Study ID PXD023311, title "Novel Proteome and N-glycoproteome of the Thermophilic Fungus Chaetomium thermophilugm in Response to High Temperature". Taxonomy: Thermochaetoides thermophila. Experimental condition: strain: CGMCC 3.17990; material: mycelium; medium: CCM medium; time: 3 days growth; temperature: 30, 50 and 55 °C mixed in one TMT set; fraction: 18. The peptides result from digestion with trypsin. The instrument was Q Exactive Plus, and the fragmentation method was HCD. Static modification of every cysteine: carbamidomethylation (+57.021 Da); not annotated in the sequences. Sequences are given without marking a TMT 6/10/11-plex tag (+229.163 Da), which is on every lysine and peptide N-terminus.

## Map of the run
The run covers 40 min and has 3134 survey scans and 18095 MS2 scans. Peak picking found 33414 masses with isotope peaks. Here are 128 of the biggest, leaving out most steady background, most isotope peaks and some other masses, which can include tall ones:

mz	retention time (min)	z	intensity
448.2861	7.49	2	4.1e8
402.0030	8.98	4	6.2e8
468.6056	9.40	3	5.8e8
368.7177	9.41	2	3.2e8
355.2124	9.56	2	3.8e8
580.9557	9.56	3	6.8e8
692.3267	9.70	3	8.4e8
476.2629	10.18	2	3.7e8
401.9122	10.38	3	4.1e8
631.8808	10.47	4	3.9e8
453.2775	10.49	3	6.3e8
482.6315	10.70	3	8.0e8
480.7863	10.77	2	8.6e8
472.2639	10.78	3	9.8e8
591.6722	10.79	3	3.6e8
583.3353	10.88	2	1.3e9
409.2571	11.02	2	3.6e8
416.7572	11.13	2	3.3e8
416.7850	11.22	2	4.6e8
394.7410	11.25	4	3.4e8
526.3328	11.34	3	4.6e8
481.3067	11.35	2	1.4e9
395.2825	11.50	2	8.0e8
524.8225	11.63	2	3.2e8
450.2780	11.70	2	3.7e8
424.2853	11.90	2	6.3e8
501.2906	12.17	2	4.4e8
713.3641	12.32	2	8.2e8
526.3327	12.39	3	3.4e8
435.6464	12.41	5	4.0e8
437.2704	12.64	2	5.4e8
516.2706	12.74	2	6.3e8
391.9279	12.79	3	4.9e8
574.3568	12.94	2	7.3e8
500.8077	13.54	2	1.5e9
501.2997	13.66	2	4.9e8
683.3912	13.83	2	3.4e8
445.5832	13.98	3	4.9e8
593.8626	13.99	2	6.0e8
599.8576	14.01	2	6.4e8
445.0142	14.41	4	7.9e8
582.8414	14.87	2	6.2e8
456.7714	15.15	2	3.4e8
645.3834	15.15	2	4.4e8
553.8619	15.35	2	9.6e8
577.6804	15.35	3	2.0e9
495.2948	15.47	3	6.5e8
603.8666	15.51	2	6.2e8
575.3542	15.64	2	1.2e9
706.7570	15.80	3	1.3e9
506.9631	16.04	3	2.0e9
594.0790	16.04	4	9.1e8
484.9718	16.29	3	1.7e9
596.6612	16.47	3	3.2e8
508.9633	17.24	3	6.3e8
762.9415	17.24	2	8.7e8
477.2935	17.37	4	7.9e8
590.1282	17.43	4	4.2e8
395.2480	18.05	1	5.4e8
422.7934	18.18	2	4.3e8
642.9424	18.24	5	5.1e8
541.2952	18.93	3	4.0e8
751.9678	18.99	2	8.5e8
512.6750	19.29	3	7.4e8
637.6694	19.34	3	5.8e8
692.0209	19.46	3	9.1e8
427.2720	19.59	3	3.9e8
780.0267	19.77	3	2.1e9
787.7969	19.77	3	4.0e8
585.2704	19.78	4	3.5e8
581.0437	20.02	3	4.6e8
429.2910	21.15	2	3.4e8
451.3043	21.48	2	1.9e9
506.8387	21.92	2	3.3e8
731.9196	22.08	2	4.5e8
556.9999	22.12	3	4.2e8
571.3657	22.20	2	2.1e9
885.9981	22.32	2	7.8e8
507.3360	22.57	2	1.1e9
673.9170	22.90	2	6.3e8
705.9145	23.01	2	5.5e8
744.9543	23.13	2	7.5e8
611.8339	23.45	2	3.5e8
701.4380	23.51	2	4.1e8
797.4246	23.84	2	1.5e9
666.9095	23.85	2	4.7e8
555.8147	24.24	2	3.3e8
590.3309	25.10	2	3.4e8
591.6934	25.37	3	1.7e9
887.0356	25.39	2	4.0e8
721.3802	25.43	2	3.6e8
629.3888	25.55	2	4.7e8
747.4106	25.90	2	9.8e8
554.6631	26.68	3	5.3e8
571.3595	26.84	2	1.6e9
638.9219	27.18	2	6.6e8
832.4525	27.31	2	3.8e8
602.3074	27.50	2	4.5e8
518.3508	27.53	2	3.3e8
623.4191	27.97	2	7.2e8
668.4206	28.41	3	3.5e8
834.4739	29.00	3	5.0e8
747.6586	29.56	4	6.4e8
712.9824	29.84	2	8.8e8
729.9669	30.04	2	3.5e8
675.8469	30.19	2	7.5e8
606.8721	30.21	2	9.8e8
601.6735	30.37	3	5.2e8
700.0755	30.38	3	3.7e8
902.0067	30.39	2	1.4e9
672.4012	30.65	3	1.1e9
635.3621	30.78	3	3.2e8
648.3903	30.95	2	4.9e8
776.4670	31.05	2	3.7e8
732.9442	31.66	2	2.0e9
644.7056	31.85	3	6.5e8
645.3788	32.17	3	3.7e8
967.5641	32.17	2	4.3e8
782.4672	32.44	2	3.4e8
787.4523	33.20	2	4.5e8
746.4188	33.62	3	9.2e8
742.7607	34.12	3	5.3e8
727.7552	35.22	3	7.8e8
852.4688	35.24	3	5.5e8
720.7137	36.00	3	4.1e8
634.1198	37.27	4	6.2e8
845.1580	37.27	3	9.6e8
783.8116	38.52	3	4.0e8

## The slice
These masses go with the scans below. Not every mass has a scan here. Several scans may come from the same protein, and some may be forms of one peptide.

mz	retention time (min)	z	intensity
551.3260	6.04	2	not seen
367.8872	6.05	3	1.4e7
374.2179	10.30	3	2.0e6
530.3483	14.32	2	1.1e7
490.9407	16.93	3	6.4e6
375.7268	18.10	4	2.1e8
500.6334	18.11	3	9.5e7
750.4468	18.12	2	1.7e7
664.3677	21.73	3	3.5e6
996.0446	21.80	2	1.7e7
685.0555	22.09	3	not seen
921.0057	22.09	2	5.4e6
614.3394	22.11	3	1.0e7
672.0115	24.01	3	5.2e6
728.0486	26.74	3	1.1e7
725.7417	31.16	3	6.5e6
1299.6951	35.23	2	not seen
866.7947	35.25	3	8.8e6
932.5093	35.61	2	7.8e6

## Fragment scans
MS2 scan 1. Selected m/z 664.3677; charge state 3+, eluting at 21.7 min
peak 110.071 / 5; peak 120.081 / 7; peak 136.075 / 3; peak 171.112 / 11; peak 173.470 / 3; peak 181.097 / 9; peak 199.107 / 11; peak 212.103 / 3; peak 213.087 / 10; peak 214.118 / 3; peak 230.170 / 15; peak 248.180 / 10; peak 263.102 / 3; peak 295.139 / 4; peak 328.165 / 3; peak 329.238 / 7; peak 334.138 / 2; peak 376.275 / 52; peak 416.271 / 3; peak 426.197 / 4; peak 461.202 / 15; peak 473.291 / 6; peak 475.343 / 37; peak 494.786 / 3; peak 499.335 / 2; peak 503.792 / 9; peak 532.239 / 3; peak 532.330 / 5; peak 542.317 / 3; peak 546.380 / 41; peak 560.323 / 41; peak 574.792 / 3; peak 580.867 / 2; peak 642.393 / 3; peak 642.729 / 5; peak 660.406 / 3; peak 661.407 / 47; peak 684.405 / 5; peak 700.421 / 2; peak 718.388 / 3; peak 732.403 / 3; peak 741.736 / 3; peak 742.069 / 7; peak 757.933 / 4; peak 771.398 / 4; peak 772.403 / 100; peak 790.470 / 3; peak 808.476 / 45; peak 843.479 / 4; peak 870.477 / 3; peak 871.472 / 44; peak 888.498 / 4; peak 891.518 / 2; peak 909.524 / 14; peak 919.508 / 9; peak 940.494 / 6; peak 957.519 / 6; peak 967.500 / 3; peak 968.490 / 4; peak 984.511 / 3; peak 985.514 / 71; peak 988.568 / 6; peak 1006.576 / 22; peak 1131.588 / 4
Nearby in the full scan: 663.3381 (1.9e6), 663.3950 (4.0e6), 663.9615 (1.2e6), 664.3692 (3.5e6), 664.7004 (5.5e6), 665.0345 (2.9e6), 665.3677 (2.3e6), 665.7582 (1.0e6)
Candidate sequences: {"VSGSPDVNPTFDAVK": "99%"}
Protein: Heterokaryon incompatibility protein HET-C-like protein (CTHT_0006940, G0RYJ7, Chaetomium thermophilum)
Assignments:
* 120.08 = imm(F)
* 171.11 = internal AV
* 181.10 = internal PT-H2O
* 199.11 = internal PT
* 212.10 = internal NP
* 213.09 = internal PD
* 214.12 = internal VN
* 230.17 = whole tag
* 263.10 = internal FD
* 329.24 = b1+
* 334.14 = internal FDA
* 376.28 = y1+
* 416.27 = b2+
* 426.20 = internal PDVN
* 461.20 = internal PTFD
* 473.29 = b3+
* 475.34 = y2+
* 494.79 = y7-H2O++
* 503.79 = y7++
* 532.24 = internal PTFDA
* 532.33 = a4+
* 542.32 = b4-H2O+
* 546.38 = y3+
* 560.32 = b4+
* 661.41 = y4+
* 772.40 = b6+
* 790.47 = y5-H2O+
* 808.48 = y5+
* 843.48 = a7+
* 871.47 = b7+
* 891.52 = y6-H2O+
* 909.52 = y6+
* 957.52 = a8+
* 967.50 = b8-H2O+
* 968.49 = b8-NH3+
* 985.51 = b8+
* 988.57 = y7-H2O+
* 1006.58 = y7+

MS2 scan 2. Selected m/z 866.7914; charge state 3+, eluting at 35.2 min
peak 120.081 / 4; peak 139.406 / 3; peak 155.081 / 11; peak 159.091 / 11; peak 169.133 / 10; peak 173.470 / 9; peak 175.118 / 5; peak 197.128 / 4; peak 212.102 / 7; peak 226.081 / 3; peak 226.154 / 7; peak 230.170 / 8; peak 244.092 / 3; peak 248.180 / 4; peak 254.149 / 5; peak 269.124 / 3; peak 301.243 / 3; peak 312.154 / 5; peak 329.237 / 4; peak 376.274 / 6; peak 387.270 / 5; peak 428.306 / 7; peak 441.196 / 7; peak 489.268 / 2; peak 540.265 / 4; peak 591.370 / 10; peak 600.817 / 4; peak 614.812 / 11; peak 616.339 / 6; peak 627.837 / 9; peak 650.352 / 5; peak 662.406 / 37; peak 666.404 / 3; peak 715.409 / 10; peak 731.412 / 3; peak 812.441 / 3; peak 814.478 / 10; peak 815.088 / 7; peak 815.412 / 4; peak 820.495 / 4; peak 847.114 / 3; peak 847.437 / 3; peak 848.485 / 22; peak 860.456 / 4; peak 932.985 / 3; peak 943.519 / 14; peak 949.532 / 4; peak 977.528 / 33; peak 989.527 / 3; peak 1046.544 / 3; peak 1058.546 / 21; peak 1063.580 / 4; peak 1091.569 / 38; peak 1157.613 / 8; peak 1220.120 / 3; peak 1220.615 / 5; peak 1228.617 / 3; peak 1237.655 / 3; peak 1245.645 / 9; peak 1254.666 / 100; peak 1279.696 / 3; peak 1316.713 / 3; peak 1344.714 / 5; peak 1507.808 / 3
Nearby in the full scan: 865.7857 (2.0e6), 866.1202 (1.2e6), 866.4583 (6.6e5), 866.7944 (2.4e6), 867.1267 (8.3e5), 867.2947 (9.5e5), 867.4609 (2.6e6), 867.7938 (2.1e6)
Candidate sequences: {"VVYAWENPGVPVDEVVNDVLR": "99%"}
Protein: Heterokaryon incompatibility protein HET-C-like protein (CTHT_0006940, G0RYJ7, Chaetomium thermophilum)
Assignments:
* 155.08 = internal PG
* 159.09 = imm(W)
* 169.13 = internal VP-CO
* 175.12 = y1+
* 197.13 = internal VP
* 212.10 = internal NP
* 226.08 = internal EN-H2O
* 230.17 = whole tag
* 244.09 = internal EN
* 254.15 = internal PGV
* 269.12 = internal NPG
* 301.24 = a1+
* 312.15 = internal PVD
* 329.24 = b1+
* 387.27 = y3+
* 428.31 = b2+
* 441.20 = internal PVDE
* 540.27 = internal PVDEV
* 591.37 = b3+
* 616.34 = y5+
* 627.84 = y11++
* 662.41 = b4+
* 715.41 = y6+
* 814.48 = y7+
* 820.50 = a5+
* 848.49 = b5+
* 943.52 = y8+
* 949.53 = a6+
* 977.53 = b6+
* 1058.55 = y9+
* 1063.58 = a7+
* 1091.57 = b7+
* 1157.61 = y10+
* 1228.62 = b9-NH3+
* 1245.65 = b9+
* 1254.67 = y11+
* 1316.71 = a10+
* 1344.71 = b10+
* 1507.81 = y14+

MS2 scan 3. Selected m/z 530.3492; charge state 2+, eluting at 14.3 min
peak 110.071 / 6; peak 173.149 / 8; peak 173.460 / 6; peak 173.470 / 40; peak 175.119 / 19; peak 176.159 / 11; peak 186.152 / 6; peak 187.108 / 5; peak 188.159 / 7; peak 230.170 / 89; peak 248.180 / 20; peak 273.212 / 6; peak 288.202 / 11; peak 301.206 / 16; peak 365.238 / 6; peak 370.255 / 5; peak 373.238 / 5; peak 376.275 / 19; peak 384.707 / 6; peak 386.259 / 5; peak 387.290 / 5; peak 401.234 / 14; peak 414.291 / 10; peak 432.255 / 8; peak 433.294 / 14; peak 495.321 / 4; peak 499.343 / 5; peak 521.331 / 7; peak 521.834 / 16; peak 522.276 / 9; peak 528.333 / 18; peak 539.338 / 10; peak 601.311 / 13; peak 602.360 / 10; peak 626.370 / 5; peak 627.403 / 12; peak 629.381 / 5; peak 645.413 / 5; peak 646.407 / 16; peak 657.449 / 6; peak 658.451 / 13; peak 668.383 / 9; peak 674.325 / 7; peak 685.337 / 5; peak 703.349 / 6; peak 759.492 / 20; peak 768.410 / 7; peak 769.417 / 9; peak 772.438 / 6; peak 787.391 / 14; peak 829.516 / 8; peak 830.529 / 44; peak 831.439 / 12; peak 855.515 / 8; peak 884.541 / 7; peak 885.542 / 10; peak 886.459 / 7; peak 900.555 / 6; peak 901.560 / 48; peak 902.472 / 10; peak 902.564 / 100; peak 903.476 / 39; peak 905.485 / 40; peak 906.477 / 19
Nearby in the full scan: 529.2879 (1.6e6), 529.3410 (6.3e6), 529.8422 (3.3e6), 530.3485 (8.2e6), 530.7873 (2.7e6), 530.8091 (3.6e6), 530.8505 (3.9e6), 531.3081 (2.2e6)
Candidate sequences: {"AGVAVGK": "30%"}
Protein: Putative transcription elongation factor (CTHT_0060860, G0SF55, Chaetomium thermophilum), if the peptide is right
Assignments:
* 230.17 = whole tag
* 273.21 = a1+
* 301.21 = b1+
* 376.28 = y1+
* 433.29 = y2+
* 521.83 = prec-NH3++
* 528.33 = b4+
* 627.40 = b5+
* 759.49 = y6+

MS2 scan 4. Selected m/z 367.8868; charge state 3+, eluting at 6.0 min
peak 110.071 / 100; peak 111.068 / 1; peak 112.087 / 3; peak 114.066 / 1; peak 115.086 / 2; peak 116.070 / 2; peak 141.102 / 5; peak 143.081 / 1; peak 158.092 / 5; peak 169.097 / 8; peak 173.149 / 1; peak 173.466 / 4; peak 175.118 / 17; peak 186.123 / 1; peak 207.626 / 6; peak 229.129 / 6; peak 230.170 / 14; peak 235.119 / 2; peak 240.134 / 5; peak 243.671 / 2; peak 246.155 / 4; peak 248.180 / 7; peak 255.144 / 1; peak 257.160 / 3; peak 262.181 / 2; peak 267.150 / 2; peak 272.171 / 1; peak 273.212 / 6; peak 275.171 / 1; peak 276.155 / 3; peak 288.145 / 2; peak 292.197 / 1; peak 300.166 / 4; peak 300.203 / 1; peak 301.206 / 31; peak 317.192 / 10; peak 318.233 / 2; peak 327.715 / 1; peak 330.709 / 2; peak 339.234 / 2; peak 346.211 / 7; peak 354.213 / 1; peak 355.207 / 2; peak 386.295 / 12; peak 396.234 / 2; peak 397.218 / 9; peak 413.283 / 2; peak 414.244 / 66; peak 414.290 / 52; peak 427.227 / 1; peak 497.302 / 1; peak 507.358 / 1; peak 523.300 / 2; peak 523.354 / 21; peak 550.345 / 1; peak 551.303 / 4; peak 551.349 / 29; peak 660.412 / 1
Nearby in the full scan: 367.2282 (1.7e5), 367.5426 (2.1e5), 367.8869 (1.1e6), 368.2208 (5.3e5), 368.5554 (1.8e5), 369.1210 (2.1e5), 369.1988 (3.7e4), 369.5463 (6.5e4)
Candidate sequences: {"ALHHPAAR": "99%"}
Protein: Heterokaryon incompatibility protein HET-C-like protein (CTHT_0006940, G0RYJ7, Chaetomium thermophilum)
Assignments:
* 110.07 = imm(H)
* 112.09 = imm(R-NH3)
* 115.09 = internal AA-CO
* 141.10 = internal PA-CO
* 143.08 = internal AA
* 158.09 = y1-NH3+
* 169.10 = internal PA
* 175.12 = y1+
* 207.63 = y4++
* 229.13 = y2-NH3+
* 230.17 = whole tag
* 235.12 = internal HP
* 240.13 = internal PAA
* 246.16 = y2+
* 273.21 = a1+
* 276.16 = y5++
* 300.17 = y3-NH3+
* 301.21 = b1+
* 317.19 = y3+
* 386.30 = a2+
* 396.23 = y4-H2O+
* 397.22 = y4-NH3+
* 414.24 = y4+
* 414.29 = b2+
* 523.35 = a3+
* 551.30 = y5+
* 551.35 = b3+

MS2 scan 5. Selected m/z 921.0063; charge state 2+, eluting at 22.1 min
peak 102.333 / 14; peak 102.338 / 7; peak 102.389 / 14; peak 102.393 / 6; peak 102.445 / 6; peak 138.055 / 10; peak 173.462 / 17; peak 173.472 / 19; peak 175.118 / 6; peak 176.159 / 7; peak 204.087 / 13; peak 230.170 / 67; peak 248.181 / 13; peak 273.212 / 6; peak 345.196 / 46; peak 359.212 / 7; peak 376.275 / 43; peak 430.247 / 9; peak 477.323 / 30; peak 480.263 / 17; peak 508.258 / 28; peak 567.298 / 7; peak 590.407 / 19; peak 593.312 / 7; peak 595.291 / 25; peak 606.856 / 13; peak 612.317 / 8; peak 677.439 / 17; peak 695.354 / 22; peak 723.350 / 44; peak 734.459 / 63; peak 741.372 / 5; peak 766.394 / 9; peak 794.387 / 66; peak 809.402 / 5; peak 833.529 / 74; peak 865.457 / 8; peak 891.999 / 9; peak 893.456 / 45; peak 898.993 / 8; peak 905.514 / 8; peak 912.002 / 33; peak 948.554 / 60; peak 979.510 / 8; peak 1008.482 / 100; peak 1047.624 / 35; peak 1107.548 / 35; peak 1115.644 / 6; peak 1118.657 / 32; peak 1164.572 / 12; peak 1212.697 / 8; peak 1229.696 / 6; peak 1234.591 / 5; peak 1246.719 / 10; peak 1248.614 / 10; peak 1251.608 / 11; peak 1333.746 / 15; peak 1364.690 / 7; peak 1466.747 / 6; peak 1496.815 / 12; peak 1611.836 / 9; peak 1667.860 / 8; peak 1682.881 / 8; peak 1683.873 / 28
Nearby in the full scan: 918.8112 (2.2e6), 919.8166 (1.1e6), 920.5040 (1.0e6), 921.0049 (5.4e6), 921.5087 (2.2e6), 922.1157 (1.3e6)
Candidate sequences: {"DYSQAVDVGSLTK": "99%"}
Protein: Heterokaryon incompatibility protein HET-C-like protein (CTHT_0006940, G0RYJ7, Chaetomium thermophilum)
Assignments:
* 230.17 = whole tag
* 345.20 = b1+
* 376.28 = y1+
* 477.32 = y2+
* 480.26 = a2+
* 508.26 = b2+
* 567.30 = a3+
* 590.41 = y3+
* 595.29 = b3+
* 677.44 = y4+
* 695.35 = a4+
* 723.35 = b4+
* 734.46 = y5+
* 766.39 = a5+
* 794.39 = b5+
* 833.53 = y6+
* 865.46 = a6+
* 893.46 = b6+
* 912.00 = prec-H2O++
* 948.55 = y7+
* 1008.48 = b7+
* 1047.62 = y8+
* 1107.55 = b8+
* 1118.66 = y9+
* 1164.57 = b9+
* 1229.70 = y10-NH3+
* 1246.72 = y10+
* 1251.61 = b10+
* 1333.75 = y11+
* 1364.69 = b11+
* 1496.82 = y12+

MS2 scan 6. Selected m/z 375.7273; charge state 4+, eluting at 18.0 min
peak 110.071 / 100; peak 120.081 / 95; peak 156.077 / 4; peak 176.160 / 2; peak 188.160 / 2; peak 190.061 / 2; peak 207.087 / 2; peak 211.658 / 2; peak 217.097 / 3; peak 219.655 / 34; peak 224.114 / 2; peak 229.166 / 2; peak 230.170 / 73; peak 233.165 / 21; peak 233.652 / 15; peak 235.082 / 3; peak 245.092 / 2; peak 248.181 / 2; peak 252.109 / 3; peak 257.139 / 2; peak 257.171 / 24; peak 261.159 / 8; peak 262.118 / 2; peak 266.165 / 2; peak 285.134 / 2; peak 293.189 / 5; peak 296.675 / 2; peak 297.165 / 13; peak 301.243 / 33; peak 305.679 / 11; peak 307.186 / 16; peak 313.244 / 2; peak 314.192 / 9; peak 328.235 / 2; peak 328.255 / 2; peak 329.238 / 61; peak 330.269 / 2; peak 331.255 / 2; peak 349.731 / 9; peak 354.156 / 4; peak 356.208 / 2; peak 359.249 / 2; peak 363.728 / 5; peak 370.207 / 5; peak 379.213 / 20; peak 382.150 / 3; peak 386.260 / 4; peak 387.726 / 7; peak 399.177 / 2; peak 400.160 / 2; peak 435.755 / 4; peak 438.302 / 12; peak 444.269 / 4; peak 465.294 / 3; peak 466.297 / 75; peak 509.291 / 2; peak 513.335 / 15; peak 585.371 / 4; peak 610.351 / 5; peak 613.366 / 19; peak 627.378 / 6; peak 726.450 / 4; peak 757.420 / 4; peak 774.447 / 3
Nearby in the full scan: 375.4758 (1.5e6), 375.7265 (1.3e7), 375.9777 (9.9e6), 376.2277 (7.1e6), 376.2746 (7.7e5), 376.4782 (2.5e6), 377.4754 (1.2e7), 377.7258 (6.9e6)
Candidate sequences: {"VHFIFNHK": "99%"}
Protein: Calnexin-like protein (CTHT_0053590, G0SBH4, Chaetomium thermophilum)
Assignments:
* 110.07 = imm(H)
* 120.08 = imm(F)
* 224.11 = internal NH-CO
* 230.17 = whole tag
* 233.17 = internal FI-CO
* 233.65 = b2++
* 252.11 = internal NH
* 257.14 = internal HF-CO
* 257.17 = y2++
* 261.16 = internal FI
* 262.12 = internal FN
* 285.13 = internal HF
* 301.24 = a1+
* 305.68 = y3-NH3++
* 307.19 = b3++
* 314.19 = y3++
* 329.24 = b1+
* 359.25 = y1-NH3+
* 363.73 = b4++
* 379.21 = y4-NH3++
* 387.73 = y4++
* 399.18 = internal FNH
* 435.76 = y5-NH3++
* 438.30 = a2+
* 444.27 = y5++
* 466.30 = b2+
* 509.29 = y6-NH3++
* 513.34 = y2+
* 585.37 = a3+
* 610.35 = y3-NH3+
* 613.37 = b3+
* 627.38 = y3+
* 726.45 = b4+
* 757.42 = y4-NH3+
* 774.45 = y4+

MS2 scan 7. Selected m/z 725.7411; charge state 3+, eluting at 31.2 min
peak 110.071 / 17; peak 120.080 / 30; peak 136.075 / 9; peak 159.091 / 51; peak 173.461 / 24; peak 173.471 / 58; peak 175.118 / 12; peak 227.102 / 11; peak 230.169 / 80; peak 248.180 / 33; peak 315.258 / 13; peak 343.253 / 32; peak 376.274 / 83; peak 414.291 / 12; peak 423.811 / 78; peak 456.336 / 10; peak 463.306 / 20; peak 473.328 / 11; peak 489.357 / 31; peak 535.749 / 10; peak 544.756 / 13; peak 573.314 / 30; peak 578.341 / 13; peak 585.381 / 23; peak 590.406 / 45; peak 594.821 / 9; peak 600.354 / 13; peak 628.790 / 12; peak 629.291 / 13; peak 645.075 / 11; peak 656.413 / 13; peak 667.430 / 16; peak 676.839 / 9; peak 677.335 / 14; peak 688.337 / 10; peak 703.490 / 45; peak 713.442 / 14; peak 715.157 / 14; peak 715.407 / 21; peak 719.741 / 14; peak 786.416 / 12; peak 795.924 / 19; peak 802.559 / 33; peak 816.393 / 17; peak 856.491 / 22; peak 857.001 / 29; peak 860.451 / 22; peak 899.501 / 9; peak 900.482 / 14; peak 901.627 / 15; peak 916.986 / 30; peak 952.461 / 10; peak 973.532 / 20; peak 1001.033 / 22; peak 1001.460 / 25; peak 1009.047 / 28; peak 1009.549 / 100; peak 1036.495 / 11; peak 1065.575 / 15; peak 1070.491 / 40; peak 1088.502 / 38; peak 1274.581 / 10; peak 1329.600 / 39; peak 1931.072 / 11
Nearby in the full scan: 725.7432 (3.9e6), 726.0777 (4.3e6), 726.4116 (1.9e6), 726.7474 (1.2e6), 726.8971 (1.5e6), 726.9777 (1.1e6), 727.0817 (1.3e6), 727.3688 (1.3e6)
Candidate sequences: {"EVDDQGQSWVVITLK": "99%"}
Protein: Cyanate hydratase (cyn1, G0SGF2, Chaetomium thermophilum)
Assignments:
* 159.09 = imm(W)
* 230.17 = whole tag
* 376.27 = y1+
* 489.36 = y2+
* 573.31 = y13+++
* 590.41 = y3+
* 688.34 = b4+
* 703.49 = y4+
* 719.74 = prec-H2O+++
* 802.56 = y5+
* 816.39 = b5+
* 900.48 = y14-NH3++
* 901.63 = y6+
* 1070.49 = b8-H2O+
* 1088.50 = b8+
* 1274.58 = b9+
Likely interfering peptide: GAEIADIVLPGAAYTEK (3+), giving b4+ 600.35, b6+ 786.42, b7+ 899.50, y8+ 1065.58

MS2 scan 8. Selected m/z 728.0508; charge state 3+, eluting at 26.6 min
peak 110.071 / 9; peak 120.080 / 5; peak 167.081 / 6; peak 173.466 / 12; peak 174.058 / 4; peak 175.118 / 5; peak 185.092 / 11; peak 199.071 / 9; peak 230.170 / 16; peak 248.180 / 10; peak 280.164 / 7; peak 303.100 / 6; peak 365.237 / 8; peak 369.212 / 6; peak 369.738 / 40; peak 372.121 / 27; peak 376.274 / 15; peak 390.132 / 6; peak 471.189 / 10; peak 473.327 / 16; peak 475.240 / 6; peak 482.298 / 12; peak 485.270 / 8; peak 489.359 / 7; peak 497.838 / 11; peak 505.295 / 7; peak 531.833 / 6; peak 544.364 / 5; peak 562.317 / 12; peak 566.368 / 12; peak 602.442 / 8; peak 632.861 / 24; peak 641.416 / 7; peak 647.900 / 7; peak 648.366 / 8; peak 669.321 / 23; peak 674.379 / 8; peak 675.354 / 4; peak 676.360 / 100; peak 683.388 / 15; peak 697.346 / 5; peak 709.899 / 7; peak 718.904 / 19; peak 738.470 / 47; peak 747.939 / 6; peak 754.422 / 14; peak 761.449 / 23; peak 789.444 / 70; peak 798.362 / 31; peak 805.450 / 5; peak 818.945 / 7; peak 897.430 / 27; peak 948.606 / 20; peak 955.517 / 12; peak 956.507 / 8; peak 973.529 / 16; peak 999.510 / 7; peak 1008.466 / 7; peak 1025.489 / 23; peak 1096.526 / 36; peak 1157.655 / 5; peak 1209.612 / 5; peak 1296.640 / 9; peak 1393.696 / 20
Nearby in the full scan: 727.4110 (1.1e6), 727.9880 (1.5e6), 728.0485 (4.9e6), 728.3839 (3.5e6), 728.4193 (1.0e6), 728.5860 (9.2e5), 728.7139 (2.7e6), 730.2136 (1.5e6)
Candidate sequences: {"FGAGNIPSIAQVEGHNWR": "99%"}
Protein: Heterokaryon incompatibility protein HET-C-like protein (CTHT_0006940, G0RYJ7, Chaetomium thermophilum)
Assignments:
* 110.07 = imm(H)
* 120.08 = imm(F)
* 167.08 = internal PS-H2O
* 175.12 = y1+
* 185.09 = internal PS
* 230.17 = whole tag
* 369.21 = internal PSIA
* 475.24 = y3+
* 505.30 = b3+
* 562.32 = b4+
* 648.37 = a5+
* 669.32 = y5+
* 676.36 = b5+
* 697.35 = y12++
* 761.45 = a6+
* 789.44 = b6+
* 798.36 = y6+
* 897.43 = y7+
* 955.52 = b8-H2O+
* 956.51 = b8-NH3+
* 973.53 = b8+
* 1008.47 = y8-NH3+
* 1025.49 = y8+
* 1096.53 = y9+
* 1157.66 = b10+
* 1209.61 = y10+
* 1296.64 = y11+
* 1393.70 = y12+

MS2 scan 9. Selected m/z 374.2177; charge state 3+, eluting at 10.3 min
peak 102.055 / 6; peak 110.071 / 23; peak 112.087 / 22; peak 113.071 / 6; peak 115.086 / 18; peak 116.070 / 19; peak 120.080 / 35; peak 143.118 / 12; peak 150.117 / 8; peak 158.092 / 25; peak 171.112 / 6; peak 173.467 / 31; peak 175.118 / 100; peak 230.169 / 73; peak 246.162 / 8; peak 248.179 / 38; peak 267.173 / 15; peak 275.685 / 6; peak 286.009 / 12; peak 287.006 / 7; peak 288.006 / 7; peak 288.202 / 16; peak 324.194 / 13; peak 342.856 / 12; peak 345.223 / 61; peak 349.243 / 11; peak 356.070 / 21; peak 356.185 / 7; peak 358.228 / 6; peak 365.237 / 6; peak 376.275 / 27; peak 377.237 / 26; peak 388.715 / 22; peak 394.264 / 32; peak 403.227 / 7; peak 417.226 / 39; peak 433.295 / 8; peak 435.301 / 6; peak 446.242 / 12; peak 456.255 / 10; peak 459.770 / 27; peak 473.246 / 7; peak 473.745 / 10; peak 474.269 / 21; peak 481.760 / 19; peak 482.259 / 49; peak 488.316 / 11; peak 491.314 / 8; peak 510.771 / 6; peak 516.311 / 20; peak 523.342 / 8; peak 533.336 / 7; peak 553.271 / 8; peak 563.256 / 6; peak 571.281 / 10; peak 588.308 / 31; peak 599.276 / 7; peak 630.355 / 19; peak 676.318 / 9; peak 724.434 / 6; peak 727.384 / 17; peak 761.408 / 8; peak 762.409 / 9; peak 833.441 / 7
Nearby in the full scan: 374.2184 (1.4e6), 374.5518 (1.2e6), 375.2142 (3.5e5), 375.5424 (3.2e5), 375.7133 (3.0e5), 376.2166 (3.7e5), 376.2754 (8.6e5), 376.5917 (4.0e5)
Candidate sequences: {"FRNEGIR": "99%"}
Protein: Uncharacterized protein (CTHT_0071030, G0SFJ2, Chaetomium thermophilum)
Assignments:
* 102.06 = imm(E)
* 112.09 = imm(R-NH3)
* 120.08 = imm(F)
* 143.12 = internal GI-CO
* 158.09 = y1-NH3+
* 171.11 = internal GI
* 175.12 = y1+
* 230.17 = whole tag
* 267.17 = b2++
* 288.20 = y2+
* 324.19 = b3++
* 345.22 = y3+
* 349.24 = a1+
* 377.24 = b1+
* 388.72 = b4++
* 417.23 = b5++
* 456.26 = y4-H2O+
* 474.27 = y4+
* 516.31 = b2-NH3+
* 533.34 = b2+
* 571.28 = y5-NH3+
* 588.31 = y5+
* 630.36 = b3-NH3+
* 727.38 = y6-NH3+
* 833.44 = b5+

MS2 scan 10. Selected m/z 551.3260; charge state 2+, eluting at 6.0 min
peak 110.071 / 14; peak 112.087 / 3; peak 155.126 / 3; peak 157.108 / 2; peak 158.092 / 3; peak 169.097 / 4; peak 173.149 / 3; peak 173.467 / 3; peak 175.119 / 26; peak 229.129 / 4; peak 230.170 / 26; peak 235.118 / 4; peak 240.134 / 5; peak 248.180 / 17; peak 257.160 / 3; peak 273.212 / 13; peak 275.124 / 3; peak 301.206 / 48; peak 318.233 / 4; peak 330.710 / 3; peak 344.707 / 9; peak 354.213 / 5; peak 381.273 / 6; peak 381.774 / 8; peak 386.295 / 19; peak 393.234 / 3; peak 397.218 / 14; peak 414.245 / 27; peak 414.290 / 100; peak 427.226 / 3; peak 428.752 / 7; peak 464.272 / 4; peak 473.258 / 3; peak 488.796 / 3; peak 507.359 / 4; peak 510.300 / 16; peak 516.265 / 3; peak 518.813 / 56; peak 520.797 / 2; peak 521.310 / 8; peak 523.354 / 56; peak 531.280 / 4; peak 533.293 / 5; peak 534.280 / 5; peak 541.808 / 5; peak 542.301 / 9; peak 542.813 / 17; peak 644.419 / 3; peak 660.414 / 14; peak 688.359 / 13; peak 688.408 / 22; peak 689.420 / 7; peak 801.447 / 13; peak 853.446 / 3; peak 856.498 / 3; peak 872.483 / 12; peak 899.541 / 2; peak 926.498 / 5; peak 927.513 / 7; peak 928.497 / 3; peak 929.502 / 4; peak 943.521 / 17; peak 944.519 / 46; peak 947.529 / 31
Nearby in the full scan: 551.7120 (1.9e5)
Same neutral mass as scan 4, at another charge and at about the same time. Recurring here: scan 4's b1+, b2+, y1+ and y4+.
Candidate sequences: {"ALHHPAAR": "98%"}
Protein: Heterokaryon incompatibility protein HET-C-like protein (CTHT_0006940, G0RYJ7, Chaetomium thermophilum)
Assignments:
* 110.07 = imm(H)
* 112.09 = imm(R-NH3)
* 157.11 = y1-H2O+
* 158.09 = y1-NH3+
* 169.10 = internal PA
* 175.12 = y1+
* 229.13 = y2-NH3+
* 230.17 = whole tag
* 235.12 = internal HP
* 240.13 = internal PAA
* 273.21 = a1+
* 275.12 = internal HH
* 301.21 = b1+
* 344.71 = b4++
* 386.30 = a2+
* 393.23 = b5++
* 397.22 = y4-NH3+
* 414.25 = y4+
* 414.29 = b2+
* 428.75 = b6++
* 464.27 = b7++
* 523.35 = a3+
* 534.28 = y5-NH3+
* 542.81 = prec-NH3++
* 660.41 = a4+
* 688.36 = y6+
* 688.41 = b4+
* 801.45 = y7+
* 856.50 = b6+

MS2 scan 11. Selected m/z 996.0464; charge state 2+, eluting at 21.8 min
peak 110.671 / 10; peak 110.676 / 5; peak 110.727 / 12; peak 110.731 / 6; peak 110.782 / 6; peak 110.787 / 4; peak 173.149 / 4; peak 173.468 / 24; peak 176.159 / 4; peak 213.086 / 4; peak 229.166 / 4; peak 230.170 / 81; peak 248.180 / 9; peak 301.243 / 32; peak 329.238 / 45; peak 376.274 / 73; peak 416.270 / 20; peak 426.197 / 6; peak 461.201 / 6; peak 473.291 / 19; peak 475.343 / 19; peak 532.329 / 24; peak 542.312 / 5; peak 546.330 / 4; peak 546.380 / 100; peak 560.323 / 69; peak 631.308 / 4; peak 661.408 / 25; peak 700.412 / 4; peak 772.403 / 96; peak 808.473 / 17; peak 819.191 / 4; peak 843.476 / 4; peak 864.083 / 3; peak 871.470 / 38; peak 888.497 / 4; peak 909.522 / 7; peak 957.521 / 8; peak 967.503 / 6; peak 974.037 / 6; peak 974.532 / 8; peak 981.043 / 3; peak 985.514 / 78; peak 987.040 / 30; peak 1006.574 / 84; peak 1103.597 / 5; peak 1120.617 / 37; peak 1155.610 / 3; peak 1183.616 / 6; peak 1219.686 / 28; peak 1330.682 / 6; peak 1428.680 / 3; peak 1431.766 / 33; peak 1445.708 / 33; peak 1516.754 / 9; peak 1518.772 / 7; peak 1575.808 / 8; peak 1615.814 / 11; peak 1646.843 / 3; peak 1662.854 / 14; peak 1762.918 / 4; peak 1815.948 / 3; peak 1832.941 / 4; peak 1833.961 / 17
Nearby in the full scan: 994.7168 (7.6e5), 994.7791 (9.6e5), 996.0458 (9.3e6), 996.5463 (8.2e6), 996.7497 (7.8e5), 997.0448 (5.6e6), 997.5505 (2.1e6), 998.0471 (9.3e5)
Same neutral mass as scan 1, at another charge and at about the same time. Shared peaks include scan 1's b8+, y1+, y2+, y3+, y4+, y5+, y6+ and y7+.
Candidate sequences: {"VSGSPDVNPTFDAVK": "99%"}
Protein: Heterokaryon incompatibility protein HET-C-like protein (CTHT_0006940, G0RYJ7, Chaetomium thermophilum)
Assignments:
* 213.09 = internal PD
* 230.17 = whole tag
* 301.24 = a1+
* 329.24 = b1+
* 376.27 = y1+
* 416.27 = b2+
* 426.20 = internal PDVN
* 461.20 = internal PTFD
* 473.29 = b3+
* 475.34 = y2+
* 532.33 = a4+
* 542.31 = b4-H2O+
* 546.38 = y3+
* 560.32 = b4+
* 631.31 = internal PTFDAV
* 661.41 = y4+
* 772.40 = b6+
* 808.47 = y5+
* 843.48 = a7+
* 871.47 = b7+
* 909.52 = y6+
* 957.52 = a8+
* 967.50 = b8-H2O+
* 985.51 = b8+
* 987.04 = prec-H2O++
* 1006.57 = y7+
* 1103.60 = y8-NH3+
* 1120.62 = y8+
* 1183.62 = b10+
* 1219.69 = y9+
* 1330.68 = b11+
* 1428.68 = b12-NH3+
* 1431.77 = y11+
* 1445.71 = b12+
* 1516.75 = b13+
* 1575.81 = y13+
* 1615.81 = b14+
* 1662.85 = y14+

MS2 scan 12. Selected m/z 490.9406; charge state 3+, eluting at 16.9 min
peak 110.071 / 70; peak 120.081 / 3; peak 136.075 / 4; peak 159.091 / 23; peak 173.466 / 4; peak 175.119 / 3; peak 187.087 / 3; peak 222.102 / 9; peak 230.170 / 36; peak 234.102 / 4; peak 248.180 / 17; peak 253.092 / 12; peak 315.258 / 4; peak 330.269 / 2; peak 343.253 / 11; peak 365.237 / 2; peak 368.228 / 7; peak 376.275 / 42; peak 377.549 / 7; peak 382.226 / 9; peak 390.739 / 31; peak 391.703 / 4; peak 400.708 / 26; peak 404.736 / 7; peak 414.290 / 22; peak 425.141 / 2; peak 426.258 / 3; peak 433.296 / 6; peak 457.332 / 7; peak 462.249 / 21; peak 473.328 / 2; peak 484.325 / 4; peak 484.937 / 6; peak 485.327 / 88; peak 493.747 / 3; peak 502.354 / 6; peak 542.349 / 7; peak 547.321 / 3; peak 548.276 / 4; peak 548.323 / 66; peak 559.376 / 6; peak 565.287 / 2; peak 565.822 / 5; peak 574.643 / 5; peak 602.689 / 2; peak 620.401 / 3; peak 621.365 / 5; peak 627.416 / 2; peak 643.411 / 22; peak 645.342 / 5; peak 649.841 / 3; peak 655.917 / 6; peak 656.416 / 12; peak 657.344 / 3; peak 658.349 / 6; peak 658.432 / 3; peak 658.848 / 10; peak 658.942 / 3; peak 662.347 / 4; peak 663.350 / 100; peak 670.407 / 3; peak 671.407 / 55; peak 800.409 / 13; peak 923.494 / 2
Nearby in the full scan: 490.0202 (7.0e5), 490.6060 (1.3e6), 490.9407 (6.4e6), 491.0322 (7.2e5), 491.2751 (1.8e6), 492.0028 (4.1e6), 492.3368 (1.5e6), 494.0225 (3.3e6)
Candidate sequences: {"LAAWHDGDK": "99%"}
Protein: beta-glucosidase (CTHT_0065450, G0SG87, Chaetomium thermophilum)
Assignments:
* 110.07 = imm(H)
* 159.09 = imm(W)
* 230.17 = whole tag
* 253.09 = internal HD
* 315.26 = a1+
* 343.25 = b1+
* 376.28 = y1+
* 391.70 = y5-H2O++
* 400.71 = y5++
* 404.74 = b5++
* 414.29 = b2+
* 425.14 = internal HDGD
* 457.33 = a3+
* 462.25 = b6++
* 484.94 = prec-H2O+++
* 485.33 = b3+
* 493.75 = y6++
* 548.28 = b8++
* 548.32 = y3+
* 643.41 = a4+
* 645.34 = y4-H2O+
* 663.35 = y4+
* 671.41 = b4+
* 800.41 = y5+
* 923.49 = b6+

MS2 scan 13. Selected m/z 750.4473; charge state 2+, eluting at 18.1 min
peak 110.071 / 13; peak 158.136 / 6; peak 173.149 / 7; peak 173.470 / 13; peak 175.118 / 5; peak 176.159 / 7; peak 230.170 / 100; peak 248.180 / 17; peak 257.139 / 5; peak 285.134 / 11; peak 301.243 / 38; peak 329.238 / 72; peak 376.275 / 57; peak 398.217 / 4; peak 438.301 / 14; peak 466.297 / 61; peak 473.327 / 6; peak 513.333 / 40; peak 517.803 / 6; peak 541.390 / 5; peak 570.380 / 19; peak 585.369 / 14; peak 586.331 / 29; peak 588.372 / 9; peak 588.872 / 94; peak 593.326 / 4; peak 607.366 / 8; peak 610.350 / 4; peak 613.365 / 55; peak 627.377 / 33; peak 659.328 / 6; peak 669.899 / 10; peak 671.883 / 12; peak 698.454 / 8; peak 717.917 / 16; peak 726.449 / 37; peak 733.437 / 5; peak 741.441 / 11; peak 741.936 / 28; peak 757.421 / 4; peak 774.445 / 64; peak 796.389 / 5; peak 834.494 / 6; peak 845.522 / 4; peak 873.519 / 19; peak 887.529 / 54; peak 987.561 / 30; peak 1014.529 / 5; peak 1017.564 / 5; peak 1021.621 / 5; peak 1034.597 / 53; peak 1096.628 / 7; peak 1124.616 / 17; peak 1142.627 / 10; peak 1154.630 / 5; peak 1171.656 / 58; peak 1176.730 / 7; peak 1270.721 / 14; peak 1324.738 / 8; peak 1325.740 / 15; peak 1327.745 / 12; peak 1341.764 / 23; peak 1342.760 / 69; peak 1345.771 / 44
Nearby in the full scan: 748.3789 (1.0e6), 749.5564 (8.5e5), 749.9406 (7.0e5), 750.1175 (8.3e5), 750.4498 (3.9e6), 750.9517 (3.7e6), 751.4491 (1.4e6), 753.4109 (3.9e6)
Same neutral mass as scan 6, at another charge and at about the same time. The peaks in common include that scan's b1+, b2+, b3+, b4+, y2+, y3+ and y4+.
Candidate sequences: {"VHFIFNHK": "99%"}
Protein: Calnexin-like protein (CTHT_0053590, G0SBH4, Chaetomium thermophilum)
Assignments:
* 110.07 = imm(H)
* 230.17 = whole tag
* 257.14 = internal HF-CO
* 285.13 = internal HF
* 301.24 = a1+
* 329.24 = b1+
* 376.28 = y1+
* 398.22 = internal HFI
* 438.30 = a2+
* 466.30 = b2+
* 513.33 = y2+
* 517.80 = y6++
* 585.37 = a3+
* 586.33 = y7++
* 610.35 = y3-NH3+
* 613.37 = b3+
* 627.38 = y3+
* 698.45 = a4+
* 726.45 = b4+
* 741.44 = prec-H2O++
* 741.94 = prec-NH3++
* 757.42 = y4-NH3+
* 774.45 = y4+
* 845.52 = a5+
* 873.52 = b5+
* 887.53 = y5+
* 987.56 = b6+
* 1017.56 = y6-NH3+
* 1034.60 = y6+
* 1096.63 = a7+
* 1124.62 = b7+
* 1154.63 = y7-NH3+
* 1171.66 = y7+

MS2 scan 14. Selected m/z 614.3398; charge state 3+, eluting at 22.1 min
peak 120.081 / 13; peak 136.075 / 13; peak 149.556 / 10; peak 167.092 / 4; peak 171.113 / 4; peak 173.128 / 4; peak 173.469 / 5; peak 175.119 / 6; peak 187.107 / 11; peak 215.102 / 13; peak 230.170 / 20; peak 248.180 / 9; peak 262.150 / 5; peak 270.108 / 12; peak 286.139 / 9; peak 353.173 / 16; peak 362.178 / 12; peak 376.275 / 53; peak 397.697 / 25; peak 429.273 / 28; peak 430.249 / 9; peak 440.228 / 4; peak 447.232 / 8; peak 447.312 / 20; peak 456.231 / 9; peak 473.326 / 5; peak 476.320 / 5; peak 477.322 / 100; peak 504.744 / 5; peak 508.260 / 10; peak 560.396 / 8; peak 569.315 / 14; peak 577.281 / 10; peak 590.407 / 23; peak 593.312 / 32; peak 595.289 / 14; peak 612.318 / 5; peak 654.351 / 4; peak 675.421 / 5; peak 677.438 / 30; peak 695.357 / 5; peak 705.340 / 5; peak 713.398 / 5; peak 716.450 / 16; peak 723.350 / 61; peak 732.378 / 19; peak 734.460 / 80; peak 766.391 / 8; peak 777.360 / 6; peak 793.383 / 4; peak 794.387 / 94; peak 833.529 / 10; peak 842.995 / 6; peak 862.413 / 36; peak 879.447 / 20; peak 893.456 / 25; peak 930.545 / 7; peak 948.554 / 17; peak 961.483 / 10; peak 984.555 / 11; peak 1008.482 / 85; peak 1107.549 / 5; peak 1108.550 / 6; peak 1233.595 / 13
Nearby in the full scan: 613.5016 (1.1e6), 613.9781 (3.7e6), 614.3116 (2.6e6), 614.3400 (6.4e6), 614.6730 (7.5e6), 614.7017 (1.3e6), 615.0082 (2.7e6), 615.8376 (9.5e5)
The same neutral mass as scan 5, at another charge and at about the same time. Shared peaks include scan 5's b8+, y1+, y2+, y3+, y4+, y5+, y6+ and y7+.
Candidate sequences: {"DYSQAVDVGSLTK": "99%"}
Protein: Heterokaryon incompatibility protein HET-C-like protein (CTHT_0006940, G0RYJ7, Chaetomium thermophilum)
Assignments:
* 136.08 = imm(Y)
* 171.11 = internal AV
* 187.11 = internal VD-CO
* 215.10 = internal VD
* 230.17 = whole tag
* 286.14 = internal AVD
* 376.28 = y1+
* 477.32 = y2+
* 508.26 = b2+
* 577.28 = b3-H2O+
* 590.41 = y3+
* 595.29 = b3+
* 677.44 = y4+
* 695.36 = a4+
* 705.34 = b4-H2O+
* 716.45 = y5-H2O+
* 723.35 = b4+
* 734.46 = y5+
* 766.39 = a5+
* 777.36 = b5-NH3+
* 794.39 = b5+
* 833.53 = y6+
* 893.46 = b6+
* 930.55 = y7-H2O+
* 948.55 = y7+
* 1008.48 = b7+
* 1107.55 = b8+
* 1108.55 = b8+ 13C
* 1233.60 = b10-H2O+

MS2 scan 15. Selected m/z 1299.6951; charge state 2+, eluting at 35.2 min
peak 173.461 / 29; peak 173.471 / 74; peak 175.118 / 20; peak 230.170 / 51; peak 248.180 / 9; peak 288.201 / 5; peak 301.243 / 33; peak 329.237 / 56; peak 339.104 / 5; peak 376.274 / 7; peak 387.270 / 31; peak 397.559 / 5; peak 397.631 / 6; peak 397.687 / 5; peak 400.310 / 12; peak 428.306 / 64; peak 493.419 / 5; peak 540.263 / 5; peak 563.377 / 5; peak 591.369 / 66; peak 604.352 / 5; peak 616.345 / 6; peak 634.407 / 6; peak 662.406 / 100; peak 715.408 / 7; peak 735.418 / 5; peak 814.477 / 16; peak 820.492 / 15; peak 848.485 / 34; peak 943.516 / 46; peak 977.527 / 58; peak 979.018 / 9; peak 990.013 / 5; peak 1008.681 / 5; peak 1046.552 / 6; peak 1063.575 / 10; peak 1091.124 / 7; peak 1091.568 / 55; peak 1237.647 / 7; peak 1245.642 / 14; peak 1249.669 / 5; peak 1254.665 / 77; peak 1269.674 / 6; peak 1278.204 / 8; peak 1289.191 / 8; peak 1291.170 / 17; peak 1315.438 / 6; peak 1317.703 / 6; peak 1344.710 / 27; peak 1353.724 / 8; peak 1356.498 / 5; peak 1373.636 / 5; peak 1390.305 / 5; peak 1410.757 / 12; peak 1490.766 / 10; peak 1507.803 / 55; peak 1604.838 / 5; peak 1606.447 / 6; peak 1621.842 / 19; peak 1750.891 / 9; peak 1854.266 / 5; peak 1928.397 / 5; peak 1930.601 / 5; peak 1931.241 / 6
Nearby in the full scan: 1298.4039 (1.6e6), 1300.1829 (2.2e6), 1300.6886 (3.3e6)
The same neutral mass as scan 2, at another charge and at about the same time. Shared peaks include that scan's y1+, y3+, y5+, y6+, y7+, y8+, y11+ and y14+.
Candidate sequences: {"VVYAWENPGVPVDEVVNDVLR": "99%"}
Protein: Heterokaryon incompatibility protein HET-C-like protein (CTHT_0006940, G0RYJ7, Chaetomium thermophilum)
Assignments:
* 175.12 = y1+
* 230.17 = whole tag
* 288.20 = y2+
* 301.24 = a1+
* 329.24 = b1+
* 387.27 = y3+
* 400.31 = a2+
* 428.31 = b2+
* 540.26 = internal PVDEV
* 563.38 = a3+
* 591.37 = b3+
* 616.35 = y5+
* 634.41 = a4+
* 662.41 = b4+
* 715.41 = y6+
* 814.48 = y7+
* 820.49 = a5+
* 848.49 = b5+
* 943.52 = y8+
* 977.53 = b6+
* 1063.58 = a7+
* 1091.57 = b7+
* 1237.65 = y11-NH3+
* 1245.64 = b9+
* 1254.67 = y11+
* 1291.17 = prec-NH3++
* 1344.71 = b10+
* 1353.72 = y12+
* 1410.76 = y13+
* 1507.80 = y14+
* 1621.84 = y15+
* 1750.89 = y16+

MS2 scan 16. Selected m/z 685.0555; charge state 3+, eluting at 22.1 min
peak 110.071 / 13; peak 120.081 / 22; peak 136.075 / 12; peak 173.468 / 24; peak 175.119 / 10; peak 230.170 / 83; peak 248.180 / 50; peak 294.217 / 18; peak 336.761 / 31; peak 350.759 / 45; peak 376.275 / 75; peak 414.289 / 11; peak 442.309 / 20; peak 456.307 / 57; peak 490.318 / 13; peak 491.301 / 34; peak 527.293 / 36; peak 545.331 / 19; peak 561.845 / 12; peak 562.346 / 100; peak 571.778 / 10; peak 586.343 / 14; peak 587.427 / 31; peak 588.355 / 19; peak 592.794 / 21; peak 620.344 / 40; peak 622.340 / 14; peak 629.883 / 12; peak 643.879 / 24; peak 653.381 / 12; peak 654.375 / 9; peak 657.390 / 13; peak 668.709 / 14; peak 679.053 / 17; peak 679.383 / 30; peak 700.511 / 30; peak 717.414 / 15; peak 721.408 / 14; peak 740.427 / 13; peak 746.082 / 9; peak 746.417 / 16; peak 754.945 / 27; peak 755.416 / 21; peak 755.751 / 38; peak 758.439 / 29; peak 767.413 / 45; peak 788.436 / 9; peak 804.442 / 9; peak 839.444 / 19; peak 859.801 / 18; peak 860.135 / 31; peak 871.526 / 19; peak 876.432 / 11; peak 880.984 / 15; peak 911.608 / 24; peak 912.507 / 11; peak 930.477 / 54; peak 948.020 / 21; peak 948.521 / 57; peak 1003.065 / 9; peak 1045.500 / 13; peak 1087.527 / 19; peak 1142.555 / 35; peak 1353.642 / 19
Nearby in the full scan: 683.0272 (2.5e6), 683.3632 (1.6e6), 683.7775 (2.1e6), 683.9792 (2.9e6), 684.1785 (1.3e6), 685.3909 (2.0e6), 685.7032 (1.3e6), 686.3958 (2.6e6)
Candidate sequences: {"KIPNPDYFEDK": "99%"}
Protein: Calnexin-like protein (CTHT_0053590, G0SBH4, Chaetomium thermophilum)
Assignments:
* 120.08 = imm(F)
* 136.08 = imm(Y)
* 230.17 = whole tag
* 294.22 = b1++
* 350.76 = b2++
* 376.28 = y1+
* 456.31 = b4++
* 491.30 = y2+
* 562.35 = b6++
* 571.78 = y7++
* 587.43 = b1+
* 620.34 = y3+
* 643.88 = b7++
* 679.05 = prec-H2O+++
* 679.38 = prec-NH3+++
* 700.51 = b2+
* 717.41 = b8++
* 767.41 = y4+
* 839.44 = b10++
* 911.61 = b4+
* 930.48 = y5+
* 1045.50 = y6+
* 1142.56 = y7+
* 1353.64 = y9+

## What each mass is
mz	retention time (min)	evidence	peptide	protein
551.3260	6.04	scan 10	ALHHPAAR	Heterokaryon incompatibility protein HET-C-like protein (G0RYJ7)
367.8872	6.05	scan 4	ALHHPAAR	Heterokaryon incompatibility protein HET-C-like protein (G0RYJ7)
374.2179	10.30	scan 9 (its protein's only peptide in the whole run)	FRNEGIR	Uncharacterized protein (G0SFJ2) (rests on one peptide)
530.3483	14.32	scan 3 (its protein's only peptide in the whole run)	AGVAVGK (only a guess)	Putative transcription elongation factor (G0SF55), if the peptide is right (rests on one peptide)
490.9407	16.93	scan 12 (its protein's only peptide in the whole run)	LAAWHDGDK	beta-glucosidase (G0SG87) (rests on one peptide)
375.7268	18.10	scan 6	VHFIFNHK	Calnexin-like protein (G0SBH4)
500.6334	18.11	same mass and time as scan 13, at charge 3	VHFIFNHK	Calnexin-like protein (G0SBH4)
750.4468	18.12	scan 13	VHFIFNHK	Calnexin-like protein (G0SBH4)
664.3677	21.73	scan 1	VSGSPDVNPTFDAVK	Heterokaryon incompatibility protein HET-C-like protein (G0RYJ7)
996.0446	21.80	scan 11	VSGSPDVNPTFDAVK	Heterokaryon incompatibility protein HET-C-like protein (G0RYJ7)
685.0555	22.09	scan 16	KIPNPDYFEDK	Calnexin-like protein (G0SBH4)
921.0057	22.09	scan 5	DYSQAVDVGSLTK	Heterokaryon incompatibility protein HET-C-like protein (G0RYJ7)
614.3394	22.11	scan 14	DYSQAVDVGSLTK	Heterokaryon incompatibility protein HET-C-like protein (G0RYJ7)
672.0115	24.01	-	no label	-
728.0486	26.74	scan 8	FGAGNIPSIAQVEGHNWR	Heterokaryon incompatibility protein HET-C-like protein (G0RYJ7)
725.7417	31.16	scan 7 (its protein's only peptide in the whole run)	EVDDQGQSWVVITLK	cyn1 (rests on one peptide)
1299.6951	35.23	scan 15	VVYAWENPGVPVDEVVNDVLR	Heterokaryon incompatibility protein HET-C-like protein (G0RYJ7)
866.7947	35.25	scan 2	VVYAWENPGVPVDEVVNDVLR	Heterokaryon incompatibility protein HET-C-like protein (G0RYJ7)
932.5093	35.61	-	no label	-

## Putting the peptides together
- Scans 1, 2, 4, 5, 8, 10, 11, 14 and 15: 5 peptides of Heterokaryon incompatibility protein HET-C-like protein (CTHT_0006940, G0RYJ7, Chaetomium thermophilum). These scans cover residues 29-46, 81-93, 369-383 and 506-534 of its 764 residues.
- Scans 6, 13 and 16: 2 peptides of Calnexin-like protein (CTHT_0053590, G0SBH4, Chaetomium thermophilum). These scans cover residues 193-200 and 390-400 of its 575 residues.